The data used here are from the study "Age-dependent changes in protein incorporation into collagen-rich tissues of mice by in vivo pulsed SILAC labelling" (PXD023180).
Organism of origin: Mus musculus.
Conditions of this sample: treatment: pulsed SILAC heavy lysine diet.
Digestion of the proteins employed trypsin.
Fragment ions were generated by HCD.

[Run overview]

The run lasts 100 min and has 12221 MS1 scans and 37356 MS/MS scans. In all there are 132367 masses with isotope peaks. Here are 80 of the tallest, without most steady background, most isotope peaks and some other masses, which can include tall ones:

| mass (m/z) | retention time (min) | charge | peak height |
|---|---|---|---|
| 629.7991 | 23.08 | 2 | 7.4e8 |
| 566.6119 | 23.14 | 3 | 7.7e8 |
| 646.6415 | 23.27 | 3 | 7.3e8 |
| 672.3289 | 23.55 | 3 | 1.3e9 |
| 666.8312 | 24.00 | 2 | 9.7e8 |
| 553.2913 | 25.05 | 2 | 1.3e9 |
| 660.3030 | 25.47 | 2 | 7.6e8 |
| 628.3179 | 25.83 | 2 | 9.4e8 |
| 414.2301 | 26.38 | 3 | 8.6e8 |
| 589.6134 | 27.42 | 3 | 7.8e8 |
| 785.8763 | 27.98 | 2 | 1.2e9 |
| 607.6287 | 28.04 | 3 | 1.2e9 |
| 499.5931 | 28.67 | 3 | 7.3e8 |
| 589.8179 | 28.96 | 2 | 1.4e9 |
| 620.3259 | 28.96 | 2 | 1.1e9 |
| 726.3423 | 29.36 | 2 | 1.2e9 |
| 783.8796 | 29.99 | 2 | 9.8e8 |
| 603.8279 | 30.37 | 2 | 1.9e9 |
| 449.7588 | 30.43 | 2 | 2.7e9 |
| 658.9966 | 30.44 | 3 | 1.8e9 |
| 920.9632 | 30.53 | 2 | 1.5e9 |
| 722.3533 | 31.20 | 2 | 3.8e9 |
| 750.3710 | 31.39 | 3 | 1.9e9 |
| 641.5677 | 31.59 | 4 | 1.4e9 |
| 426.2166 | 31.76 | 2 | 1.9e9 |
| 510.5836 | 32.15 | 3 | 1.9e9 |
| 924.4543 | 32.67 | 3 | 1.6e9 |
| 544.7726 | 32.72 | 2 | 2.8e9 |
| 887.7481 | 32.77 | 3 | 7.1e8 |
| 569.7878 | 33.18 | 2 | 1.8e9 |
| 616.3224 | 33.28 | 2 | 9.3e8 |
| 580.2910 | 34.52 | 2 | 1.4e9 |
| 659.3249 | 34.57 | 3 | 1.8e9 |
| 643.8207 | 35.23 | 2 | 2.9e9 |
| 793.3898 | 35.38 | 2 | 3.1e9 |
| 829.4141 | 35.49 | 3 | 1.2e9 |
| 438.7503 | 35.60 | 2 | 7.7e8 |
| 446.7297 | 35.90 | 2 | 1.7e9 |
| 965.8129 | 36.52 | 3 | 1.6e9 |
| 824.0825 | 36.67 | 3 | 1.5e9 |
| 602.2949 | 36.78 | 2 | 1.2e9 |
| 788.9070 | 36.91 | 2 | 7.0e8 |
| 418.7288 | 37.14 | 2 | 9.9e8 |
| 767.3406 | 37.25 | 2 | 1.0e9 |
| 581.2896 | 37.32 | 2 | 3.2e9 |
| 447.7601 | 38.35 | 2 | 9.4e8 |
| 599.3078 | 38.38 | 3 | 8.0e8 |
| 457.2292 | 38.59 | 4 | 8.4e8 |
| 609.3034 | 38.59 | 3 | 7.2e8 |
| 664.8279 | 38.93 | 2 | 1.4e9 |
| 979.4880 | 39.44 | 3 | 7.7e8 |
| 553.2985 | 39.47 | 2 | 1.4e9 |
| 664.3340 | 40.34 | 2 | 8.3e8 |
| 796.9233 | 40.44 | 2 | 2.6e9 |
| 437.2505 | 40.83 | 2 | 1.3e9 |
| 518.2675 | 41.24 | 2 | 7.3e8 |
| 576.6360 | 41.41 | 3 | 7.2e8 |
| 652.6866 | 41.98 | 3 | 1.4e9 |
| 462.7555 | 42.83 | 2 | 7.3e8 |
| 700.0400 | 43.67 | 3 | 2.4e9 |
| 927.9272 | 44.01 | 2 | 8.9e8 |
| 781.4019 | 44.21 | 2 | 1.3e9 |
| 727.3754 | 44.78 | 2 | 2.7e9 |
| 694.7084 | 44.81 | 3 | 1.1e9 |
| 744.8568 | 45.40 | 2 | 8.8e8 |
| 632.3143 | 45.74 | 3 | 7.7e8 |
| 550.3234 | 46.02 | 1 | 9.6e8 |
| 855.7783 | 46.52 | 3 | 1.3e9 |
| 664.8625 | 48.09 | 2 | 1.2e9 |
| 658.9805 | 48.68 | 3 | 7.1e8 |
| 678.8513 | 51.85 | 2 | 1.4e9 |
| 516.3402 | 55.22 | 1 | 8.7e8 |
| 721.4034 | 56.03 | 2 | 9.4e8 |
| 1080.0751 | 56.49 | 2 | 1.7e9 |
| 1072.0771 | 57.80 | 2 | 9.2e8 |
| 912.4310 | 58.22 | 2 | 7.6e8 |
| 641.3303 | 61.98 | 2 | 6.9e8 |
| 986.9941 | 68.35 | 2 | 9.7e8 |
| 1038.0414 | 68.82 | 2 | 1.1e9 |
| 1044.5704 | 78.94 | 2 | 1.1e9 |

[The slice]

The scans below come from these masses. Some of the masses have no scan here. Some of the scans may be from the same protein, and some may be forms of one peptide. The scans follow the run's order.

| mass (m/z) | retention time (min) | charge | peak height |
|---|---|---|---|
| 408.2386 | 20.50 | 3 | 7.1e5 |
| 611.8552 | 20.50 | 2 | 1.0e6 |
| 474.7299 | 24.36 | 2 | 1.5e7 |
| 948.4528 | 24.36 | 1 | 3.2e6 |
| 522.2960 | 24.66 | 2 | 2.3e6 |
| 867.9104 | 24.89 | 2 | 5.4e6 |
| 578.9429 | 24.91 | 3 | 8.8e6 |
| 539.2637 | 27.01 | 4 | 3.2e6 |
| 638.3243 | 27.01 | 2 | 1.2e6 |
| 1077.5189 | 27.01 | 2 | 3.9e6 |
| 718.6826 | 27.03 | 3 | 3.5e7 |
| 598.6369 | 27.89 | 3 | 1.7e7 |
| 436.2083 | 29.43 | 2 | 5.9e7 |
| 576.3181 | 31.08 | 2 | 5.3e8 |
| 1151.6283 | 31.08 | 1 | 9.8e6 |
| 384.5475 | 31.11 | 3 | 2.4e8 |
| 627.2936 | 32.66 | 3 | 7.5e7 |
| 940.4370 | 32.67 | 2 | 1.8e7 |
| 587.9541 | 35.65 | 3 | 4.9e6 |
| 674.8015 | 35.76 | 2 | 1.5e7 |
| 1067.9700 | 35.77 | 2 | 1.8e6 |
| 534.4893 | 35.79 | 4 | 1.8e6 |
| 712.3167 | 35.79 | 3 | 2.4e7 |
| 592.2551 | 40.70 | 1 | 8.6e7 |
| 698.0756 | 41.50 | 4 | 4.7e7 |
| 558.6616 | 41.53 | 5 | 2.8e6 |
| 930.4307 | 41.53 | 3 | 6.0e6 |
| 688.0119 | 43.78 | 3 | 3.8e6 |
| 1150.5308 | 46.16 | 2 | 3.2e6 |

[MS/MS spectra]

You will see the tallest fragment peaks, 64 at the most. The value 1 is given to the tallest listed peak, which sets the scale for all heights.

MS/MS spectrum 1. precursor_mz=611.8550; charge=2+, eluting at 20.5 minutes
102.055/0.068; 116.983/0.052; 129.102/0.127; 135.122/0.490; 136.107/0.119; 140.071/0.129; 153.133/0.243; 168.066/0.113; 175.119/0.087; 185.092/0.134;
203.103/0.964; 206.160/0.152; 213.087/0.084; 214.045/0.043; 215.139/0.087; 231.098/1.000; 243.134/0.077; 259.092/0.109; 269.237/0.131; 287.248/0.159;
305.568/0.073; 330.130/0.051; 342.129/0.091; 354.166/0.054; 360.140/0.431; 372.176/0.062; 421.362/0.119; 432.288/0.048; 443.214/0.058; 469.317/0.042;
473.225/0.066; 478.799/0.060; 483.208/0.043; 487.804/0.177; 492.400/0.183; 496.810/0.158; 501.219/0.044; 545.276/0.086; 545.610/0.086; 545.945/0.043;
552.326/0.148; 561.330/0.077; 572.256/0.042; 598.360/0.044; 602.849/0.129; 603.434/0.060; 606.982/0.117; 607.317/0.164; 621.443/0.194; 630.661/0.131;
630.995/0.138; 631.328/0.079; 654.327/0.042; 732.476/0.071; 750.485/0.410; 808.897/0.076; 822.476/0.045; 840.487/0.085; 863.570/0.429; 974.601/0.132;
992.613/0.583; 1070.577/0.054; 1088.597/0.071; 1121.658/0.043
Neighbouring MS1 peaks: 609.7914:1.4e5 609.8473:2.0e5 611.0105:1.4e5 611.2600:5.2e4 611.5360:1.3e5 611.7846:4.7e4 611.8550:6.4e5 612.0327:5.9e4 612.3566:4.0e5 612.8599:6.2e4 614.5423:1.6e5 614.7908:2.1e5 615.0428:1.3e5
ID: TEELEEAK[+6.0201]K[+6.0201]K[+6.0201]
Confidence in the match: 99%
Annotation: 153.133 y1; 287.248 y2; 421.362 y3; 492.400 y4; 621.443 y5; 750.485 y6; 863.570 y7; 432.288 y7²⁺; 992.613 y8; 496.810 y8²⁺; 1121.658 y9; 561.330 y9²⁺; 231.098 b2; 360.140 b3; 473.225 b4; 1070.577 b9; 135.122 y1-H2O; 136.107 y1-NH3; 269.237 y2-H2O; 603.434 y5-H2O; 732.476 y6-H2O; 974.601 y8-H2O; 487.804 y8-H2O²⁺; 552.326 y9-H2O²⁺; 213.087 b2-H2O; 342.129 b3-H2O; 203.103 a2; 602.849 prec-H2O²⁺; 206.160 internal AK[+6.0201]; 215.139 internal EL-CO; 243.134 internal EL; 259.092 internal EE; 330.130 internal EEA; 354.166 internal EEL-H2O; 372.176 internal EEL; 443.214 internal LEEA; 469.317 internal EAK[+6.0201]K[+6.0201]; 501.219 internal EELE; 102.055 imm E

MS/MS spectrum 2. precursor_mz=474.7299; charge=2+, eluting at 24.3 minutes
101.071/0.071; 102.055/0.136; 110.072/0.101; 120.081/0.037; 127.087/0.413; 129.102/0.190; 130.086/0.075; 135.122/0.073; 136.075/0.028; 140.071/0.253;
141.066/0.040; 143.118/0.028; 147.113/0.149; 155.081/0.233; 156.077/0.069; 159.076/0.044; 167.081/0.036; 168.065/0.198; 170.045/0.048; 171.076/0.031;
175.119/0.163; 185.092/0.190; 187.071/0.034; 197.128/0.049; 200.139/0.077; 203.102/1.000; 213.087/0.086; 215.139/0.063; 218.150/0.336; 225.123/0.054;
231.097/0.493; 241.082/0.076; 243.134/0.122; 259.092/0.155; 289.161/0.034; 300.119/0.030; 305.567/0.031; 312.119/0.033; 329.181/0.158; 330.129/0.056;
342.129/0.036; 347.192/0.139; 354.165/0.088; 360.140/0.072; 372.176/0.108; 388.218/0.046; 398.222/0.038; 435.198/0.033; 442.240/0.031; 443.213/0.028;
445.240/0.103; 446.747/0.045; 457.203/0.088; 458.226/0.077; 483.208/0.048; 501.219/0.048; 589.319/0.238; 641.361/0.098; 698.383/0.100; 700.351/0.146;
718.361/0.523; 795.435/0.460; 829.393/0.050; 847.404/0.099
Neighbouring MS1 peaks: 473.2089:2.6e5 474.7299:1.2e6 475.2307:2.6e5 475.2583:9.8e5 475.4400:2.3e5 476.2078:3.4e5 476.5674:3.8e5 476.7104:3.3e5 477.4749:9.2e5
Compared with scan 1, the neutral mass is about 274.25 Da lighter. Recurring here: scan 1's b2 and b3. Shifted by that mass: that scan's y3 to 147.113 (y1 here), y4 to 218.150 (y2 here), y5 to 347.192 (y3 here), y7 to 589.319 (y5 here), y8 to 718.361 (y6 here).
ID: TEELEEAK
Confidence in the match: 99%
Annotation: 147.113 y1; 218.150 y2; 347.192 y3; 589.319 y5; 718.361 y6; 847.404 y7; 231.097 b2; 360.140 b3; 129.102 y1-H2O; 130.086 y1-NH3; 200.139 y2-H2O; 329.181 y3-H2O; 458.226 y4-H2O; 700.351 y6-H2O; 829.393 y7-H2O; 213.087 b2-H2O; 342.129 b3-H2O; 203.102 a2; 215.139 internal EL-CO; 225.123 internal EL-H2O; 241.082 internal EE-H2O; 243.134 internal EL; 259.092 internal EE; 312.119 internal EEA-H2O; 330.129 internal EEA; 354.165 internal EEL-H2O; 372.176 internal EEL; 443.213 internal LEEA; 501.219 internal EELE; 102.055 imm E

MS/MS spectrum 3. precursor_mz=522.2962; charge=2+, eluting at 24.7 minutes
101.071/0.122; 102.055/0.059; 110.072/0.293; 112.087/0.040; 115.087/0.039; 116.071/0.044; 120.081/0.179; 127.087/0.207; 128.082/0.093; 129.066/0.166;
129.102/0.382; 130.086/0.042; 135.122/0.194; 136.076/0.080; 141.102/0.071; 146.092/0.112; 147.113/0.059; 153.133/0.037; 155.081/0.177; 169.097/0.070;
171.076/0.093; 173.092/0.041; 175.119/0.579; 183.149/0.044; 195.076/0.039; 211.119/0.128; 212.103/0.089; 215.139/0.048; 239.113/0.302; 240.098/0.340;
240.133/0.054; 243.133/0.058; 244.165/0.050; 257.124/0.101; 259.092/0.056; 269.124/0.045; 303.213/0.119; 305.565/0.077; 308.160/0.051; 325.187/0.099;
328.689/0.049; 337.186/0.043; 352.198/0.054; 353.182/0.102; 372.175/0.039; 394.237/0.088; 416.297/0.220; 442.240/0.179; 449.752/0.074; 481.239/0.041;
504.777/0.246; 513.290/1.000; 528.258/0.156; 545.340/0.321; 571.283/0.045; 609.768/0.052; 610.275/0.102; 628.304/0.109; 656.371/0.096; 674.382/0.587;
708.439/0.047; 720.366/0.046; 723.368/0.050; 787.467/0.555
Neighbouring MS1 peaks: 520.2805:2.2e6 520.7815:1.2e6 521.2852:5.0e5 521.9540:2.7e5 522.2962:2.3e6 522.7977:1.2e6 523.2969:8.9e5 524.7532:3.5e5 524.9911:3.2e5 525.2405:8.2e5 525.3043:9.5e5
ID: QQIEELKR
Confidence in the match: 50%
Alternative assignments: QQLEELKR (confidence 50%)
These differ only by I and L, which have the same mass.
Annotation for the first candidate: 175.119 y1; 303.213 y2; 416.297 y3; 545.340 y4; 674.382 y5; 787.467 y6; 394.237 y6²⁺; 257.124 b2; 656.371 y5-H2O; 328.689 y5-H2O²⁺; 449.752 y7-NH3²⁺; 239.113 b2-H2O; 240.098 b2-NH3; 352.198 b3-H2O; 353.182 b3-NH3; 481.239 b4-H2O; 723.368 b6-H2O; 101.071 a1; 513.290 prec-H2O²⁺; 215.139 internal IE-CO; 243.133 internal IE; 259.092 internal EE; 372.175 internal IEE; 102.055 imm E; 112.087 imm R-NH3

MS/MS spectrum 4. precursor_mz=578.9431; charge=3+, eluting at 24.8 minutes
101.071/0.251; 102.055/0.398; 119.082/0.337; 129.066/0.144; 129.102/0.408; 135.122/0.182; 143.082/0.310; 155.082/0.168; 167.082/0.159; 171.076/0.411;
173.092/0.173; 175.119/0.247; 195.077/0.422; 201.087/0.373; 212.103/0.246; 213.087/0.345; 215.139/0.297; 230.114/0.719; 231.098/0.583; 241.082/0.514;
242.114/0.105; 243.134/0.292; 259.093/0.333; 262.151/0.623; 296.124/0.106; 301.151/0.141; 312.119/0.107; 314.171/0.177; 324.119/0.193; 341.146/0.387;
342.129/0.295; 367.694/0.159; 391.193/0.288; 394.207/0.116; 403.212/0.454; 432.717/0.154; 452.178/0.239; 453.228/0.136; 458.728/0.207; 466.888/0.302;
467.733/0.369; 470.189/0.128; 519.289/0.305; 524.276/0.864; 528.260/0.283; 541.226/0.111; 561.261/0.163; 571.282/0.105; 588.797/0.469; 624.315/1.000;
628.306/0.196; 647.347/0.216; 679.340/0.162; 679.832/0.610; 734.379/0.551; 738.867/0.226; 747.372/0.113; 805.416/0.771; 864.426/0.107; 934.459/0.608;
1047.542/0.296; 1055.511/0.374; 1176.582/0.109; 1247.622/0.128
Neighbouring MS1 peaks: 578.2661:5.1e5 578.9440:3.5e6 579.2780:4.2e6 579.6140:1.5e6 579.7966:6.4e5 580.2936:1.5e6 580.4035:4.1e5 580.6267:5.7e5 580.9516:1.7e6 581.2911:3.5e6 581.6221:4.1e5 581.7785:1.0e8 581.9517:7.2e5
ID: EETQAELEASQKESR
Confidence in the match: 99%
Annotation: 175.119 y1; 262.151 y2; 391.193 y3; 519.289 y4; 647.347 y5; 734.379 y6; 367.694 y6²⁺; 805.416 y7; 403.212 y7²⁺; 934.459 y8; 467.733 y8²⁺; 1047.542 y9; 524.276 y9²⁺; 1176.582 y10; 588.797 y10²⁺; 1247.622 y11; 624.315 y11²⁺; 738.867 y13²⁺; 259.093 b2; 394.207 y7-H2O²⁺; 458.728 y8-H2O²⁺; 679.340 y12-H2O²⁺; 679.832 y12-NH3²⁺; 241.082 b2-H2O; 342.129 b3-H2O; 470.189 b4-H2O; 541.226 b5-H2O; 102.055 a1; 231.098 a2; 173.092 internal AE-CO; 201.087 internal AE; 212.103 internal TQ-H2O; 215.139 internal EL-CO; 230.114 internal TQ; 243.134 internal EL; 301.151 internal TQA; 314.171 internal AEL; 101.071 imm Q

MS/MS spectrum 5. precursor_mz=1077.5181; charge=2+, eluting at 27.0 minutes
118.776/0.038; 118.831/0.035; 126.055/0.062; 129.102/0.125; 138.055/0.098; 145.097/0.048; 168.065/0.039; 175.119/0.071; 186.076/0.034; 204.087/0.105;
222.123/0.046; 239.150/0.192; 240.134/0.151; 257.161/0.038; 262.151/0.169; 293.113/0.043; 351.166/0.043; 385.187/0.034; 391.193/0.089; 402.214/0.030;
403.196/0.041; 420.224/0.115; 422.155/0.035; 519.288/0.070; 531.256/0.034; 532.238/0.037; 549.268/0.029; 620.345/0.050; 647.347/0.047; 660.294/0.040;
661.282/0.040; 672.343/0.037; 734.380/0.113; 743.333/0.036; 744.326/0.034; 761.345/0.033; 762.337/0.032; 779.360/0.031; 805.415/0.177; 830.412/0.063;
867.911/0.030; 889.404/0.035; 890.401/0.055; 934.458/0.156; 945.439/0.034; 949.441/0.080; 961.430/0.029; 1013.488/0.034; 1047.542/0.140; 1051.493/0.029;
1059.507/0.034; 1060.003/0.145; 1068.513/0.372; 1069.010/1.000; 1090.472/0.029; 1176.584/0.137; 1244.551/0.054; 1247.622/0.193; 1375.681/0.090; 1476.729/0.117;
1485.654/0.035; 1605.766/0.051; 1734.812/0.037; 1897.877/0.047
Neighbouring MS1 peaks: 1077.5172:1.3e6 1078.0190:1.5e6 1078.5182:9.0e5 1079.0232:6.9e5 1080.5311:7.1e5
Against scan 4, this peptide measures about 419.21 Da heavier. Recurring here: that scan's y4, y5, y6, y7, y8, y9, y10 and y11.
ID: QKYEETQAELEASQKESR
Confidence in the match: 99%
Annotation: 175.119 y1; 262.151 y2; 391.193 y3; 519.288 y4; 647.347 y5; 734.380 y6; 805.415 y7; 934.458 y8; 1047.542 y9; 1176.584 y10; 1247.622 y11; 1375.681 y12; 1476.729 y13; 1605.766 y14; 1734.812 y15; 867.911 y15²⁺; 1897.877 y16; 949.441 y16²⁺; 1013.488 y17²⁺; 257.161 b2; 420.224 b3; 549.268 b4; 779.360 b6; 239.150 b2-H2O; 240.134 b2-NH3; 402.214 b3-H2O; 403.196 b3-NH3; 531.256 b4-H2O; 532.238 b4-NH3; 660.294 b5-H2O; 661.282 b5-NH3; 761.345 b6-H2O; 762.337 b6-NH3; 889.404 b7-H2O; 961.430 b8-NH3; 1090.472 b9-NH3; 1068.513 prec-H2O²⁺; 1069.010 prec-NH3²⁺; 293.113 internal YE; 422.155 internal YEE

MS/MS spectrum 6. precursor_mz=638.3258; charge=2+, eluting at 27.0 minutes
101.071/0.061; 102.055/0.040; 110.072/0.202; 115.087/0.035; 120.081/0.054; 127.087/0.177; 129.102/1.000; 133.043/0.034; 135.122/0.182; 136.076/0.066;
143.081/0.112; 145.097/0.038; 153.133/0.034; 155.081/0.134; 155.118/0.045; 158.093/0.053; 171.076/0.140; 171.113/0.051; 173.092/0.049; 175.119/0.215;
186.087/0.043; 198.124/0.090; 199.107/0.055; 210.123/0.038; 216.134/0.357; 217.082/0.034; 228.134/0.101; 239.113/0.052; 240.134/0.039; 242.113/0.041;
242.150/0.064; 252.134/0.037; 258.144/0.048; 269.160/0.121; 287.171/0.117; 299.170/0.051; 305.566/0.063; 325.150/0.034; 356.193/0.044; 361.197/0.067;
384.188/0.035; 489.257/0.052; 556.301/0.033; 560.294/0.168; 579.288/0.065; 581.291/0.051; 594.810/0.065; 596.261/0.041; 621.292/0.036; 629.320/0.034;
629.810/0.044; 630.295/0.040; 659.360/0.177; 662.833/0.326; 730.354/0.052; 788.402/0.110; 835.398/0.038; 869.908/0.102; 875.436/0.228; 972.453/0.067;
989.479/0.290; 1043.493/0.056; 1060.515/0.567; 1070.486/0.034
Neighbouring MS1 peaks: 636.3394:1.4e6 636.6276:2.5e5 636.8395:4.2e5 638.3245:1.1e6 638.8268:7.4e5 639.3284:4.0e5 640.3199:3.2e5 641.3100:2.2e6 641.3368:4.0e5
ID: SKANSEVAQWR
Confidence in the match: 99%
Annotation: 175.119 y1; 361.197 y2; 489.257 y3; 560.294 y4; 659.360 y5; 788.402 y6; 875.436 y7; 989.479 y8; 1060.515 y9; 594.810 y10²⁺; 216.134 b2; 287.171 b3; 158.093 y1-NH3; 972.453 y8-NH3; 1043.493 y9-NH3; 198.124 b2-H2O; 199.107 b2-NH3; 269.160 b3-H2O; 384.188 b4-NH3; 629.320 prec-H2O²⁺; 629.810 prec-NH3²⁺; 171.113 internal VA; 186.087 internal AN; 217.082 internal SE; 299.170 internal VAQ; 101.071 imm Q; 102.055 imm E

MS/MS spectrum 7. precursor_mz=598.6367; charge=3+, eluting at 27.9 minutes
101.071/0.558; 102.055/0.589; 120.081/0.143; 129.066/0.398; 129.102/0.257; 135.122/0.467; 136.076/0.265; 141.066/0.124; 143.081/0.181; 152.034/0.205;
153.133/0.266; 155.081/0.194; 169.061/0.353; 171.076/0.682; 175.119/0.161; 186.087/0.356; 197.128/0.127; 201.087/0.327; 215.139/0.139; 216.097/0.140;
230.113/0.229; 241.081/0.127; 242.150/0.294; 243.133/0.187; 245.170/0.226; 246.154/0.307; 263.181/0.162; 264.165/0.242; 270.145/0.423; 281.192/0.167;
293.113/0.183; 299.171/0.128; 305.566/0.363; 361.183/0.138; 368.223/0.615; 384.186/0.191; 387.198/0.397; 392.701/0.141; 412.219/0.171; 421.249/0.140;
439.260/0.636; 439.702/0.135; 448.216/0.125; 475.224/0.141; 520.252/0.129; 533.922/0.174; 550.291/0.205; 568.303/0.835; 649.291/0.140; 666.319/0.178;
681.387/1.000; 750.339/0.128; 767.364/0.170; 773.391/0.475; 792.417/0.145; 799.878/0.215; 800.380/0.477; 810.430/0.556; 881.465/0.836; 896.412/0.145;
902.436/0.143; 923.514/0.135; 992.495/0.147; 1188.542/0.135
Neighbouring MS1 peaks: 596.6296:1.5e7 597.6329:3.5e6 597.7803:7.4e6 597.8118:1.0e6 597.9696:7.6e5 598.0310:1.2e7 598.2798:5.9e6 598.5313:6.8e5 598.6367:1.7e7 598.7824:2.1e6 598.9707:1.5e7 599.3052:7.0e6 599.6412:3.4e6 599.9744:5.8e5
ID: QK[+6.0201]YEETQAELEASQK[+6.0201]
Confidence in the match: 99%
Annotation: 153.133 y1; 281.192 y2; 368.223 y3; 439.260 y4; 568.303 y5; 681.387 y6; 810.430 y7; 881.465 y8; 263.181 b2; 135.122 y1-H2O; 264.165 y2-NH3; 421.249 y4-H2O; 550.291 y5-H2O; 792.417 y7-H2O; 992.495 y9-NH3; 245.170 b2-H2O; 246.154 b2-NH3; 666.319 b5-H2O; 767.364 b6-H2O; 384.186 b6-H2O²⁺; 896.412 b7-NH3; 448.216 b7-H2O²⁺; 101.071 a1; 201.087 internal AE; 215.139 internal EL-CO; 216.097 internal SQ; 230.113 internal TQ; 243.133 internal EL; 293.113 internal YE; 102.055 imm E; 136.076 imm Y

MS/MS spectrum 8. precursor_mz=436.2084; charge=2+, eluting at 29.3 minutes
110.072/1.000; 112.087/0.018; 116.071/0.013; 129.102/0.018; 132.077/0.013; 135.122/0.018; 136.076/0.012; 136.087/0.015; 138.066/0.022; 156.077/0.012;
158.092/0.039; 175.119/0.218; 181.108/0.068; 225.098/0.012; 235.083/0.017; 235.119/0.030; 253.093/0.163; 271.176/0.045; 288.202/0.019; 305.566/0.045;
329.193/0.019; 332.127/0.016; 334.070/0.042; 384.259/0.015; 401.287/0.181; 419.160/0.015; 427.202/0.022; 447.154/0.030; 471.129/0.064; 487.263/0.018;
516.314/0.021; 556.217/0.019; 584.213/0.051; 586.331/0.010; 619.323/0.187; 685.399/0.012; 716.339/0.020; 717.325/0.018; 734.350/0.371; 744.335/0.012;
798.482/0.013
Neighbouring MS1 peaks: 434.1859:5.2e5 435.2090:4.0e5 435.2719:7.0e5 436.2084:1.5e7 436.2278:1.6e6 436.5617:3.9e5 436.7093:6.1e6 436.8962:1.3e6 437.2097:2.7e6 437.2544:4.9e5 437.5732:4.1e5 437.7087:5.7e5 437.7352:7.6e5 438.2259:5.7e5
ID: HDCDLLR
Confidence in the match: 99%
Annotation: 175.119 y1; 288.202 y2; 401.287 y3; 516.314 y4; 619.323 y5; 734.350 y6; 253.093 b2; 471.129 b4; 584.213 b5; 158.092 y1-NH3; 271.176 y2-NH3; 384.259 y3-NH3; 716.339 y6-H2O; 717.325 y6-NH3; 235.083 b2-H2O; 225.098 a2; 556.217 a5; 427.202 prec-H2O²⁺; 332.127 internal CDL; 334.070 internal DCD; 447.154 internal DCDL; 110.072 imm H; 112.087 imm R-NH3

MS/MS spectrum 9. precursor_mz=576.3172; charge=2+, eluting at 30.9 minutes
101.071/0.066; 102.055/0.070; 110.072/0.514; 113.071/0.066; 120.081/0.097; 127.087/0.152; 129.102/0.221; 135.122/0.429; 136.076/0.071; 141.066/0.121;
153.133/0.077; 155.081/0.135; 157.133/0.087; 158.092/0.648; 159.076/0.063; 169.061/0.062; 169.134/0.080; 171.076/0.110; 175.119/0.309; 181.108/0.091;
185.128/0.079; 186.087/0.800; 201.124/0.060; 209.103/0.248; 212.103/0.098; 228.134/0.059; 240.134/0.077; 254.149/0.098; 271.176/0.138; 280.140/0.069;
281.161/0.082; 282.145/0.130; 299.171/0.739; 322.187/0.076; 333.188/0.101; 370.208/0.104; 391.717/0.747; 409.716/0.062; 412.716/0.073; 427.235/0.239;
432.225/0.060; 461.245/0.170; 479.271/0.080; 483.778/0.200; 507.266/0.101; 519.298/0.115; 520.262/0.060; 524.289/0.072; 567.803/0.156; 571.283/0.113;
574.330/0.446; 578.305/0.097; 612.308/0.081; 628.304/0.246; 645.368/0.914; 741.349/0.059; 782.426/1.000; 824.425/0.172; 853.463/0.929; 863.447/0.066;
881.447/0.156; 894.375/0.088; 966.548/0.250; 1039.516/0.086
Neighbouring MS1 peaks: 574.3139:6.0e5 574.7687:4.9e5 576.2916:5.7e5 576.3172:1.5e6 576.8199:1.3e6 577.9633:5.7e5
ID: NALAHALQSAR
Confidence in the match: 99%
Annotation: 175.119 y1; 333.188 y3; 461.245 y4; 574.330 y5; 645.368 y6; 782.426 y7; 391.717 y7²⁺; 853.463 y8; 427.235 y8²⁺; 966.548 y9; 483.778 y9²⁺; 519.298 y10²⁺; 186.087 b2; 299.171 b3; 370.208 b4; 507.266 b5; 578.305 b6; 169.061 b2-NH3; 281.161 b3-H2O; 282.145 b3-NH3; 158.092 a2; 271.176 a3; 479.271 a5; 567.803 prec-NH3²⁺; 141.066 internal SA-H2O; 157.133 internal AL-CO; 159.076 internal SA; 181.108 internal AH-CO; 185.128 internal AL; 209.103 internal AH; 280.140 internal AHA; 322.187 internal LAH; 101.071 imm Q; 110.072 imm H

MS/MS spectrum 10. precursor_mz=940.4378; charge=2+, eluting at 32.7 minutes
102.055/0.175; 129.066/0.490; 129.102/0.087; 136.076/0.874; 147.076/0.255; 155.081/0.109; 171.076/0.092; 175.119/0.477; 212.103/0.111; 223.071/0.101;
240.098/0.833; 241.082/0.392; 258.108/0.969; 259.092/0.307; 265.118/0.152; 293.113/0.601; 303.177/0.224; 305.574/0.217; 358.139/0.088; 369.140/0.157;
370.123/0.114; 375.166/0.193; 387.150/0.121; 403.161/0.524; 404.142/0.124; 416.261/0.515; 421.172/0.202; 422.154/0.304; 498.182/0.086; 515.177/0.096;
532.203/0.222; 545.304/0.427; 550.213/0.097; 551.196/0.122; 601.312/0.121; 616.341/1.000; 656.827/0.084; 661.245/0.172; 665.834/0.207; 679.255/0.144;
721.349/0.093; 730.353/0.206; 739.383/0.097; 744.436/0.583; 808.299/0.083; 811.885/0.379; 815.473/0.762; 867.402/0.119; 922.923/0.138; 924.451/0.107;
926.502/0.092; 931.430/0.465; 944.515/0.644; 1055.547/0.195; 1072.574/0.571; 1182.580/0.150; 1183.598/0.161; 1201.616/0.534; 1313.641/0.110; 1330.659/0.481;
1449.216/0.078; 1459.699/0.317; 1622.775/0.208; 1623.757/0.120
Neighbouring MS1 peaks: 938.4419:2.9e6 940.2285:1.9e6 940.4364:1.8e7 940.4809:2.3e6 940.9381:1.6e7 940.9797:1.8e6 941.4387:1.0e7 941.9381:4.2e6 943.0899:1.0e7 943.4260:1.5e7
ID: EQYEEEQEAKAELQR
Confidence in the match: 99%
Annotation: 175.119 y1; 303.177 y2; 416.261 y3; 545.304 y4; 616.341 y5; 744.436 y6; 815.473 y7; 944.515 y8; 1072.574 y9; 1201.616 y10; 601.312 y10²⁺; 1330.659 y11; 665.834 y11²⁺; 1459.699 y12; 730.353 y12²⁺; 1622.775 y13; 811.885 y13²⁺; 258.108 b2; 421.172 b3; 550.213 b4; 679.255 b5; 808.299 b6; 926.502 y8-H2O; 1055.547 y9-NH3; 1183.598 y10-H2O; 1313.641 y11-NH3; 656.827 y11-H2O²⁺; 721.349 y12-H2O²⁺; 867.402 y14-NH3²⁺; 240.098 b2-H2O; 241.082 b2-NH3; 403.161 b3-H2O; 404.142 b3-NH3; 532.203 b4-H2O; 661.245 b5-H2O; 102.055 a1; 931.430 prec-H2O²⁺; 259.092 internal EE; 265.118 internal YE-CO; 293.113 internal YE; 369.140 internal EEQ-H2O; 387.150 internal EEQ; 422.154 internal YEE; 551.196 internal YEEE; 136.076 imm Y

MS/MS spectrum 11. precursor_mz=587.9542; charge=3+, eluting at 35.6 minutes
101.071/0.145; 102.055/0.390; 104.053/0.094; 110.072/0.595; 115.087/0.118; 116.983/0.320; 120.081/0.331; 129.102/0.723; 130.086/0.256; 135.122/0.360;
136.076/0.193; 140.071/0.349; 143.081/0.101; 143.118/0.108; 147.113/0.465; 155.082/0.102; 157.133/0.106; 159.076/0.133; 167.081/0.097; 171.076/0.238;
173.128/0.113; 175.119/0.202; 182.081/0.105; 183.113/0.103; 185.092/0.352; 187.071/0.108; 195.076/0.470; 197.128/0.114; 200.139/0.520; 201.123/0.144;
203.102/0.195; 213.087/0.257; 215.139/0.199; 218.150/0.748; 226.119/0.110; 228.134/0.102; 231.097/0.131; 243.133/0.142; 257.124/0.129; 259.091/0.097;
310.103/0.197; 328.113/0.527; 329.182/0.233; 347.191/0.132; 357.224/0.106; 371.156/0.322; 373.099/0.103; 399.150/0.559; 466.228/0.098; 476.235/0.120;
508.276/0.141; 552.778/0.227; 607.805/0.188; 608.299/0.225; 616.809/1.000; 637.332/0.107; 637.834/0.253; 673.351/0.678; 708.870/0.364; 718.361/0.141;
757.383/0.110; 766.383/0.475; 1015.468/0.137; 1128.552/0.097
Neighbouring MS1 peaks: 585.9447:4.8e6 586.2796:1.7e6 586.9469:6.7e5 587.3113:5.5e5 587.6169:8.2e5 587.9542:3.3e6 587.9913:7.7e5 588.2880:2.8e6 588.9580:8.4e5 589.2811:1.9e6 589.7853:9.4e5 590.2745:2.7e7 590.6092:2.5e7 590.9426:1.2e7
Compared with scan 2, the neutral mass is about 813.40 Da heavier. Shared peaks include scan 2's y1, y2, y3 and y6.
ID: ETDAIQRTEELEEAK
Confidence in the match: 99%
Annotation: 147.113 y1; 218.150 y2; 347.191 y3; 476.235 y4; 718.361 y6; 552.778 y9²⁺; 616.809 y10²⁺; 673.351 y11²⁺; 708.870 y12²⁺; 766.383 y13²⁺; 231.097 b2; 129.102 y1-H2O; 130.086 y1-NH3; 200.139 y2-H2O; 201.123 y2-NH3; 329.182 y3-H2O; 607.805 y10-H2O²⁺; 608.299 y10-NH3²⁺; 757.383 y13-H2O²⁺; 213.087 b2-H2O; 328.113 b3-H2O; 399.150 b4-H2O; 102.055 a1; 203.102 a2; 159.076 internal DA-CO; 187.071 internal DA; 215.139 internal EL-CO; 243.133 internal EL; 259.091 internal EE; 101.071 imm Q

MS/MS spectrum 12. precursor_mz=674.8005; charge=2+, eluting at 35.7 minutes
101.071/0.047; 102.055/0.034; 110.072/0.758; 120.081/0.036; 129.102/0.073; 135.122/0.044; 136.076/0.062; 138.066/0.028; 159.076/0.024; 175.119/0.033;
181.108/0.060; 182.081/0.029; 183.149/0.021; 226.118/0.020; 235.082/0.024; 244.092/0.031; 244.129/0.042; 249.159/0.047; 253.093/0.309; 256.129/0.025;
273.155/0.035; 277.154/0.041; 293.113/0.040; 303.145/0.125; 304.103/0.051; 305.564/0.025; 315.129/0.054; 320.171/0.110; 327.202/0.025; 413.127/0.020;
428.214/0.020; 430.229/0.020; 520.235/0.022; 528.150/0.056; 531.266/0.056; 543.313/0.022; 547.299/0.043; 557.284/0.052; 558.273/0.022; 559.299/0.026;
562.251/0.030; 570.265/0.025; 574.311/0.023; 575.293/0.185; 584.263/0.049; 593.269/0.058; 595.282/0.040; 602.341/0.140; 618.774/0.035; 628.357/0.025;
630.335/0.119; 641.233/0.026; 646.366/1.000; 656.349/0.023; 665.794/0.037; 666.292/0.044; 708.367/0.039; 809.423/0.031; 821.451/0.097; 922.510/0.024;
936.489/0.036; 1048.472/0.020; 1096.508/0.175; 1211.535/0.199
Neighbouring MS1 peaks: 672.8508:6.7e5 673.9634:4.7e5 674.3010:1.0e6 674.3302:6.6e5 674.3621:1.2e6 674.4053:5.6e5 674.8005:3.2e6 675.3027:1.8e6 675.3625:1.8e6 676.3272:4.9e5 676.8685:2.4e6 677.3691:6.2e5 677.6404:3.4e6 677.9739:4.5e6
Compared with scan 8, the neutral mass is about 477.18 Da heavier. Recurring here: scan 8's b2. Moved by the same mass: that scan's y5 to 1096.508 (y8 here), y6 to 1211.535 (y9 here).
ID: HDC[+57.0215]DLLREQY
Confidence in the match: 99%
Annotation: 182.081 y1; 595.282 y4; 708.367 y5; 821.451 y6; 1096.508 y8; 1211.535 y9; 253.093 b2; 413.127 b3; 528.150 b4; 641.233 b5; 520.235 b8²⁺; 584.263 b9²⁺; 293.113 y2-NH3; 235.082 b2-H2O; 665.794 prec-H2O²⁺; 666.292 prec-NH3²⁺; 101.071 imm Q; 102.055 imm E; 110.072 imm H; 136.076 imm Y

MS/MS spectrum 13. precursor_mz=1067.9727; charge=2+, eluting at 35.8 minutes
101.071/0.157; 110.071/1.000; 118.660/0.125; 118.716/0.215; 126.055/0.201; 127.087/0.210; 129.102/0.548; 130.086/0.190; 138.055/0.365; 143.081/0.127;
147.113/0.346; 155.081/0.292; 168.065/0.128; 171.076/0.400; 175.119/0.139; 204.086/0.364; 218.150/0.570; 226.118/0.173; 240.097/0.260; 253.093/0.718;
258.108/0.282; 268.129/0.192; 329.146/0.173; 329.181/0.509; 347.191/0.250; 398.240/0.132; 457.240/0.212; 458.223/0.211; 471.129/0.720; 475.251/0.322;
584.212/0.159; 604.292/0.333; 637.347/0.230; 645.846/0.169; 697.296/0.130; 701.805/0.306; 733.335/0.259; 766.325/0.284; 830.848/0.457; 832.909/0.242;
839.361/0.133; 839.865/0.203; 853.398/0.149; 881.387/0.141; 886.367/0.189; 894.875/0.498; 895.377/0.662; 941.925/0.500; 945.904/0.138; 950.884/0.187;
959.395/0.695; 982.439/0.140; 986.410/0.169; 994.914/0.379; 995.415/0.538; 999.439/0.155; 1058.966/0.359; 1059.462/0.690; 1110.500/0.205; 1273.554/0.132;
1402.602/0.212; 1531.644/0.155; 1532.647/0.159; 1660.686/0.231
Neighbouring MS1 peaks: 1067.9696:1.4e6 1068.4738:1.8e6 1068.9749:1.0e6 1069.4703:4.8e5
Relative to scan 8, this peptide measures about 1263.53 Da heavier. Shared peaks include scan 8's b2, b4 and b5.
ID: HDCDLLREQYEEEQEAK
Confidence in the match: 99%
Annotation: 147.113 y1; 218.150 y2; 347.191 y3; 475.251 y4; 604.292 y5; 733.335 y6; 832.909 y13²⁺; 941.925 y15²⁺; 999.439 y16²⁺; 253.093 b2; 471.129 b4; 584.212 b5; 697.296 b6; 853.398 b7; 982.439 b8; 1110.500 b9; 1273.554 b10; 1402.602 b11; 701.805 b11²⁺; 1531.644 b12; 766.325 b12²⁺; 1660.686 b13; 830.848 b13²⁺; 894.875 b14²⁺; 959.395 b15²⁺; 994.914 b16²⁺; 129.102 y1-H2O; 130.086 y1-NH3; 329.181 y3-H2O; 457.240 y4-H2O; 458.223 y4-NH3; 886.367 b14-NH3²⁺; 950.884 b15-NH3²⁺; 986.410 b16-NH3²⁺; 1058.966 prec-H2O²⁺; 1059.462 prec-NH3²⁺; 240.097 internal EQ-H2O; 258.108 internal EQ; 329.146 internal QEA; 101.071 imm Q; 110.071 imm H; 895.377 b14²⁺+i; 995.415 b16²⁺+i; 1532.647 b12+i

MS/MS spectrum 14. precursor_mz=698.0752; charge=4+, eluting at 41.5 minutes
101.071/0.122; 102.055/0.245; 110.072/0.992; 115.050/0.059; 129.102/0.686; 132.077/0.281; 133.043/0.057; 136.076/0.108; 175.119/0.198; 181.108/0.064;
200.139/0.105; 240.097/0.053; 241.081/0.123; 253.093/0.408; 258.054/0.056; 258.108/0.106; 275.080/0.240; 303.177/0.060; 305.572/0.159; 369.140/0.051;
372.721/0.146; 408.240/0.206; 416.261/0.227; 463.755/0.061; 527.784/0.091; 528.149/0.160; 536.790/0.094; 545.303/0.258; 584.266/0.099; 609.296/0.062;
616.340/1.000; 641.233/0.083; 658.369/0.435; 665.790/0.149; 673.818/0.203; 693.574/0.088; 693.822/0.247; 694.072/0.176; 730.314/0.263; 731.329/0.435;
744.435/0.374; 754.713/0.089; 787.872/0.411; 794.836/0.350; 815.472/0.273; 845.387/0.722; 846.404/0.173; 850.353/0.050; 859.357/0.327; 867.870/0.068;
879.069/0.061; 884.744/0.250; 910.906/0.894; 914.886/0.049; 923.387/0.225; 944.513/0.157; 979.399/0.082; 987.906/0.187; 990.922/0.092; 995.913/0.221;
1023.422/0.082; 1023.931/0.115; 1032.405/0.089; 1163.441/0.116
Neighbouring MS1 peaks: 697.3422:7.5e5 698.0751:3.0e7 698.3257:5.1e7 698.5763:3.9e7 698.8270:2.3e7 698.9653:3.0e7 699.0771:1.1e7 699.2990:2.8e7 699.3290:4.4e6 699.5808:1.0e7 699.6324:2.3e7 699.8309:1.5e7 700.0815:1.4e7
Relative to scan 10, this peptide measures about 909.41 Da heavier. Recurring here: that scan's y1, y2, y3, y4, y5, y6, y7 and y8.
ID: HDC[+57.0215]DLLREQYEEEQEAKAELQR
Confidence in the match: 99%
Annotation: 175.119 y1; 303.177 y2; 416.261 y3; 545.303 y4; 616.340 y5; 744.435 y6; 372.721 y6²⁺; 815.472 y7; 408.240 y7²⁺; 944.513 y8; 536.790 y9²⁺; 754.713 y18³⁺; 846.404 y20³⁺; 884.744 y21³⁺; 253.093 b2; 528.149 b4; 641.233 b5; 584.266 b9²⁺; 665.790 b10²⁺; 730.314 b11²⁺; 794.836 b12²⁺; 859.357 b13²⁺; 923.387 b14²⁺; 987.906 b15²⁺; 1023.422 b16²⁺; 463.755 y8-H2O²⁺; 527.784 y9-H2O²⁺; 850.353 b13-H2O²⁺; 979.399 b15-NH3²⁺; 693.574 prec-H2O⁴⁺; 693.822 prec-NH3⁴⁺; 200.139 internal AK; 240.097 internal EQ-H2O; 258.108 internal EQ; 101.071 imm Q; 102.055 imm E; 110.072 imm H; 133.043 imm C(cam); 136.076 imm Y; 694.072 prec-NH3⁴⁺+i; 1023.931 b16²⁺+i

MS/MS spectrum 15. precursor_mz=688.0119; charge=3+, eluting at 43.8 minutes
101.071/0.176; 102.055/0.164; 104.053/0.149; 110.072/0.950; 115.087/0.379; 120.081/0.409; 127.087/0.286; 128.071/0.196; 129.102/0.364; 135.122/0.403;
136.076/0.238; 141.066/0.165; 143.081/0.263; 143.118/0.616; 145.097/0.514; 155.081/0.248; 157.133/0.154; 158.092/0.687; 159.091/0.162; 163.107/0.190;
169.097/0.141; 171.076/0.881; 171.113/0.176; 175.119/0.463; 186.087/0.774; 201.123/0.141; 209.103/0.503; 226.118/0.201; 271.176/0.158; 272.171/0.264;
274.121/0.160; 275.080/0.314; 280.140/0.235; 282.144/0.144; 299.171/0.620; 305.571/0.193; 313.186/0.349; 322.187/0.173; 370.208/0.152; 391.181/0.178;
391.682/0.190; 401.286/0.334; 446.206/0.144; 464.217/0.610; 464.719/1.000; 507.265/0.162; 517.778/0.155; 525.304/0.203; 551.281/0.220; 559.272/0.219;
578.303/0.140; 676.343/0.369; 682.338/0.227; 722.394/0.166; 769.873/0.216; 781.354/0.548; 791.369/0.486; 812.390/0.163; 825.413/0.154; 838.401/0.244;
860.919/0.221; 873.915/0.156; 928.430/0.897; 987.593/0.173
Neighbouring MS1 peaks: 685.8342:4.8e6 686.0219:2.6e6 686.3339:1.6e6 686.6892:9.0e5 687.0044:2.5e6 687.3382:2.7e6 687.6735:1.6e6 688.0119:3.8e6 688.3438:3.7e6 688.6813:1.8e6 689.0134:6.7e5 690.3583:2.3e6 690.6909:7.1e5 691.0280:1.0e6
Compared with scan 9, the neutral mass is about 910.39 Da heavier. Recurring here: that scan's b2, b3, b4, b5, b6 and y1.
ID: NALAHALQSAR[+0.9840]HDC[+57.0215]DLLR
Confidence in the match: 90%
Annotation: 175.119 y1; 401.286 y3; 676.343 y5; 791.369 y6; 928.430 y7; 464.719 y7²⁺; 186.087 b2; 299.171 b3; 370.208 b4; 507.265 b5; 578.303 b6; 769.873 y13-NH3²⁺; 838.401 y14-NH3²⁺; 873.915 y15-NH3²⁺; 282.144 b3-NH3; 158.092 a2; 271.176 a3; 682.338 prec-NH3³⁺; 209.103 internal AH; 280.140 internal AHA; 313.186 internal ALQ; 322.187 internal LAH; 101.071 imm Q; 110.072 imm H

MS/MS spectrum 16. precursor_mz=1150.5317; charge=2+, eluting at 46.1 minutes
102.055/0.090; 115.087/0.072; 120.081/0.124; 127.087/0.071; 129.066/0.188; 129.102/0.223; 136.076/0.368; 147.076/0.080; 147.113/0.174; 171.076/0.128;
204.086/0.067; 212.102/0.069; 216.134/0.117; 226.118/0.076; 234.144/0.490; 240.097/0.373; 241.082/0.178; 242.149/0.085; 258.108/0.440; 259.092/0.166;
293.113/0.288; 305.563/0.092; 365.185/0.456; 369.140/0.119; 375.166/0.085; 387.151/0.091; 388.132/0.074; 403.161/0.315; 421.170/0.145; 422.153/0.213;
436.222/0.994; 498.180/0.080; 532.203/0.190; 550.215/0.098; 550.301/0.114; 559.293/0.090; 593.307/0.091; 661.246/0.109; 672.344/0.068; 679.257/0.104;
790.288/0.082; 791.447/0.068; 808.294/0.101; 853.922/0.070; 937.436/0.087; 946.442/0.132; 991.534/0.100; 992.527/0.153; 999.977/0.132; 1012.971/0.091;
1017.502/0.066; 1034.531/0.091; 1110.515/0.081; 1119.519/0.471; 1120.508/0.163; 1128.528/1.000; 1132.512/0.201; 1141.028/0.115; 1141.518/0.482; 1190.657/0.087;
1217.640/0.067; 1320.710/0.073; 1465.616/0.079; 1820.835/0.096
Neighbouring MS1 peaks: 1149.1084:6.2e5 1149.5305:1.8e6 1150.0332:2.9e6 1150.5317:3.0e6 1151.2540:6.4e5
ID: EQYEEEQEAKAELQ[+0.9840]RAMSK selected as M+2
Confidence in the match: 90%
Annotation: 147.113 y1; 234.144 y2; 365.185 y3; 436.222 y4; 1034.531 y9; 258.108 b2; 421.170 b3; 550.215 b4; 679.257 b5; 808.294 b6; 129.102 y1-H2O; 216.134 y2-H2O; 1017.502 y9-NH3; 240.097 b2-H2O; 241.082 b2-NH3; 403.161 b3-H2O; 532.203 b4-H2O; 661.246 b5-H2O; 790.288 b6-H2O; 102.055 a1; 259.092 internal EE; 293.113 internal YE; 369.140 internal EEQ-H2O; 387.151 internal EEQ; 388.132 internal EEE; 422.153 internal YEE; 136.076 imm Y

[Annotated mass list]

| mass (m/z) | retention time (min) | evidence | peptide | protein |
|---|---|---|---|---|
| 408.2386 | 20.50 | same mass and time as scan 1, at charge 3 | TEELEEAK[+6.0201]K[+6.0201]K[+6.0201] | Myh4 (or a close relative) |
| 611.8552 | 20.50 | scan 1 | TEELEEAK[+6.0201]K[+6.0201]K[+6.0201] | Myh4 (or a close relative) |
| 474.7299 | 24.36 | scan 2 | TEELEEAK | Myh4 (or a close relative) |
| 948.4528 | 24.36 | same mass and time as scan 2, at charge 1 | TEELEEAK | Myh4 (or a close relative) |
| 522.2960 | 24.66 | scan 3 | QQIEELKR (I or L uncertain) | Myh4 (or a close relative) |
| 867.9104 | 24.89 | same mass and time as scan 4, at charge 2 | EETQAELEASQKESR | Myh4 |
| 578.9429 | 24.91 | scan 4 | EETQAELEASQKESR | Myh4 |
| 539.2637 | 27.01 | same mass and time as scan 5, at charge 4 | QKYEETQAELEASQKESR | Myh4 |
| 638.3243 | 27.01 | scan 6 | SKANSEVAQWR | Myh4 (or a close relative) |
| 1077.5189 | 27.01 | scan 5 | QKYEETQAELEASQKESR | Myh4 |
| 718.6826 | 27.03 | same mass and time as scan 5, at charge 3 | QKYEETQAELEASQKESR | Myh4 |
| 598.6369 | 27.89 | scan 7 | QK[+6.0201]YEETQAELEASQK[+6.0201] | Myh4 |
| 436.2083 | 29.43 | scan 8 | HDCDLLR | Myh4 (or a close relative) |
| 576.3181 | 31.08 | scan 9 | NALAHALQSAR | Myh4 (or a close relative) |
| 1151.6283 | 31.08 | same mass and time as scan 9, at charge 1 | NALAHALQSAR | Myh4 (or a close relative) |
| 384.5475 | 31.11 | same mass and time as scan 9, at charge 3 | NALAHALQSAR | Myh4 (or a close relative) |
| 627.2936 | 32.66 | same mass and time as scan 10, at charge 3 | EQYEEEQEAKAELQR | Myh4 (or a close relative) |
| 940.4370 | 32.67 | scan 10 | EQYEEEQEAKAELQR | Myh4 (or a close relative) |
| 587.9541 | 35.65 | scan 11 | ETDAIQRTEELEEAK | Myh4 (or a close relative) |
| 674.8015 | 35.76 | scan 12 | HDC[+57.0215]DLLREQY | Myh4 (or a close relative) |
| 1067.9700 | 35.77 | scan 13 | HDCDLLREQYEEEQEAK | Myh4 (or a close relative) |
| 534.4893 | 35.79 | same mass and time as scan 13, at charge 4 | HDCDLLREQYEEEQEAK | Myh4 (or a close relative) |
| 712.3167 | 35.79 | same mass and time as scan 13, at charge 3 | HDCDLLREQYEEEQEAK | Myh4 (or a close relative) |
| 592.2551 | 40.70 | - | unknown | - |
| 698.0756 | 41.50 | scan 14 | HDC[+57.0215]DLLREQYEEEQEAKAELQR | Myh4 (or a close relative) |
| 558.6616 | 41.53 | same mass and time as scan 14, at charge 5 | HDC[+57.0215]DLLREQYEEEQEAKAELQR | Myh4 (or a close relative) |
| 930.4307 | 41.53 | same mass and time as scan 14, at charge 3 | HDC[+57.0215]DLLREQYEEEQEAKAELQR | Myh4 (or a close relative) |
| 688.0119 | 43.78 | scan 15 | NALAHALQSAR[+0.9840]HDC[+57.0215]DLLR | Myh4 (or a close relative) |
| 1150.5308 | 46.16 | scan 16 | EQYEEEQEAKAELQ[+0.9840]RAMSK selected as M+2 | Myh4 (or a close relative) |

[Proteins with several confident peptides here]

- Scans 1, 2, 3, 4, 5, 6, 7, 8, 9, 10, 11, 12, 13, 14, 15 and 16: 16 peptides of Myosin-4 (Myh4, Q5SX39). These scans cover residues 1314-1321, 1331-1376, 1380-1396 and 1462-1479 of its 1939 residues. 13 of the peptides could also come from a close relative.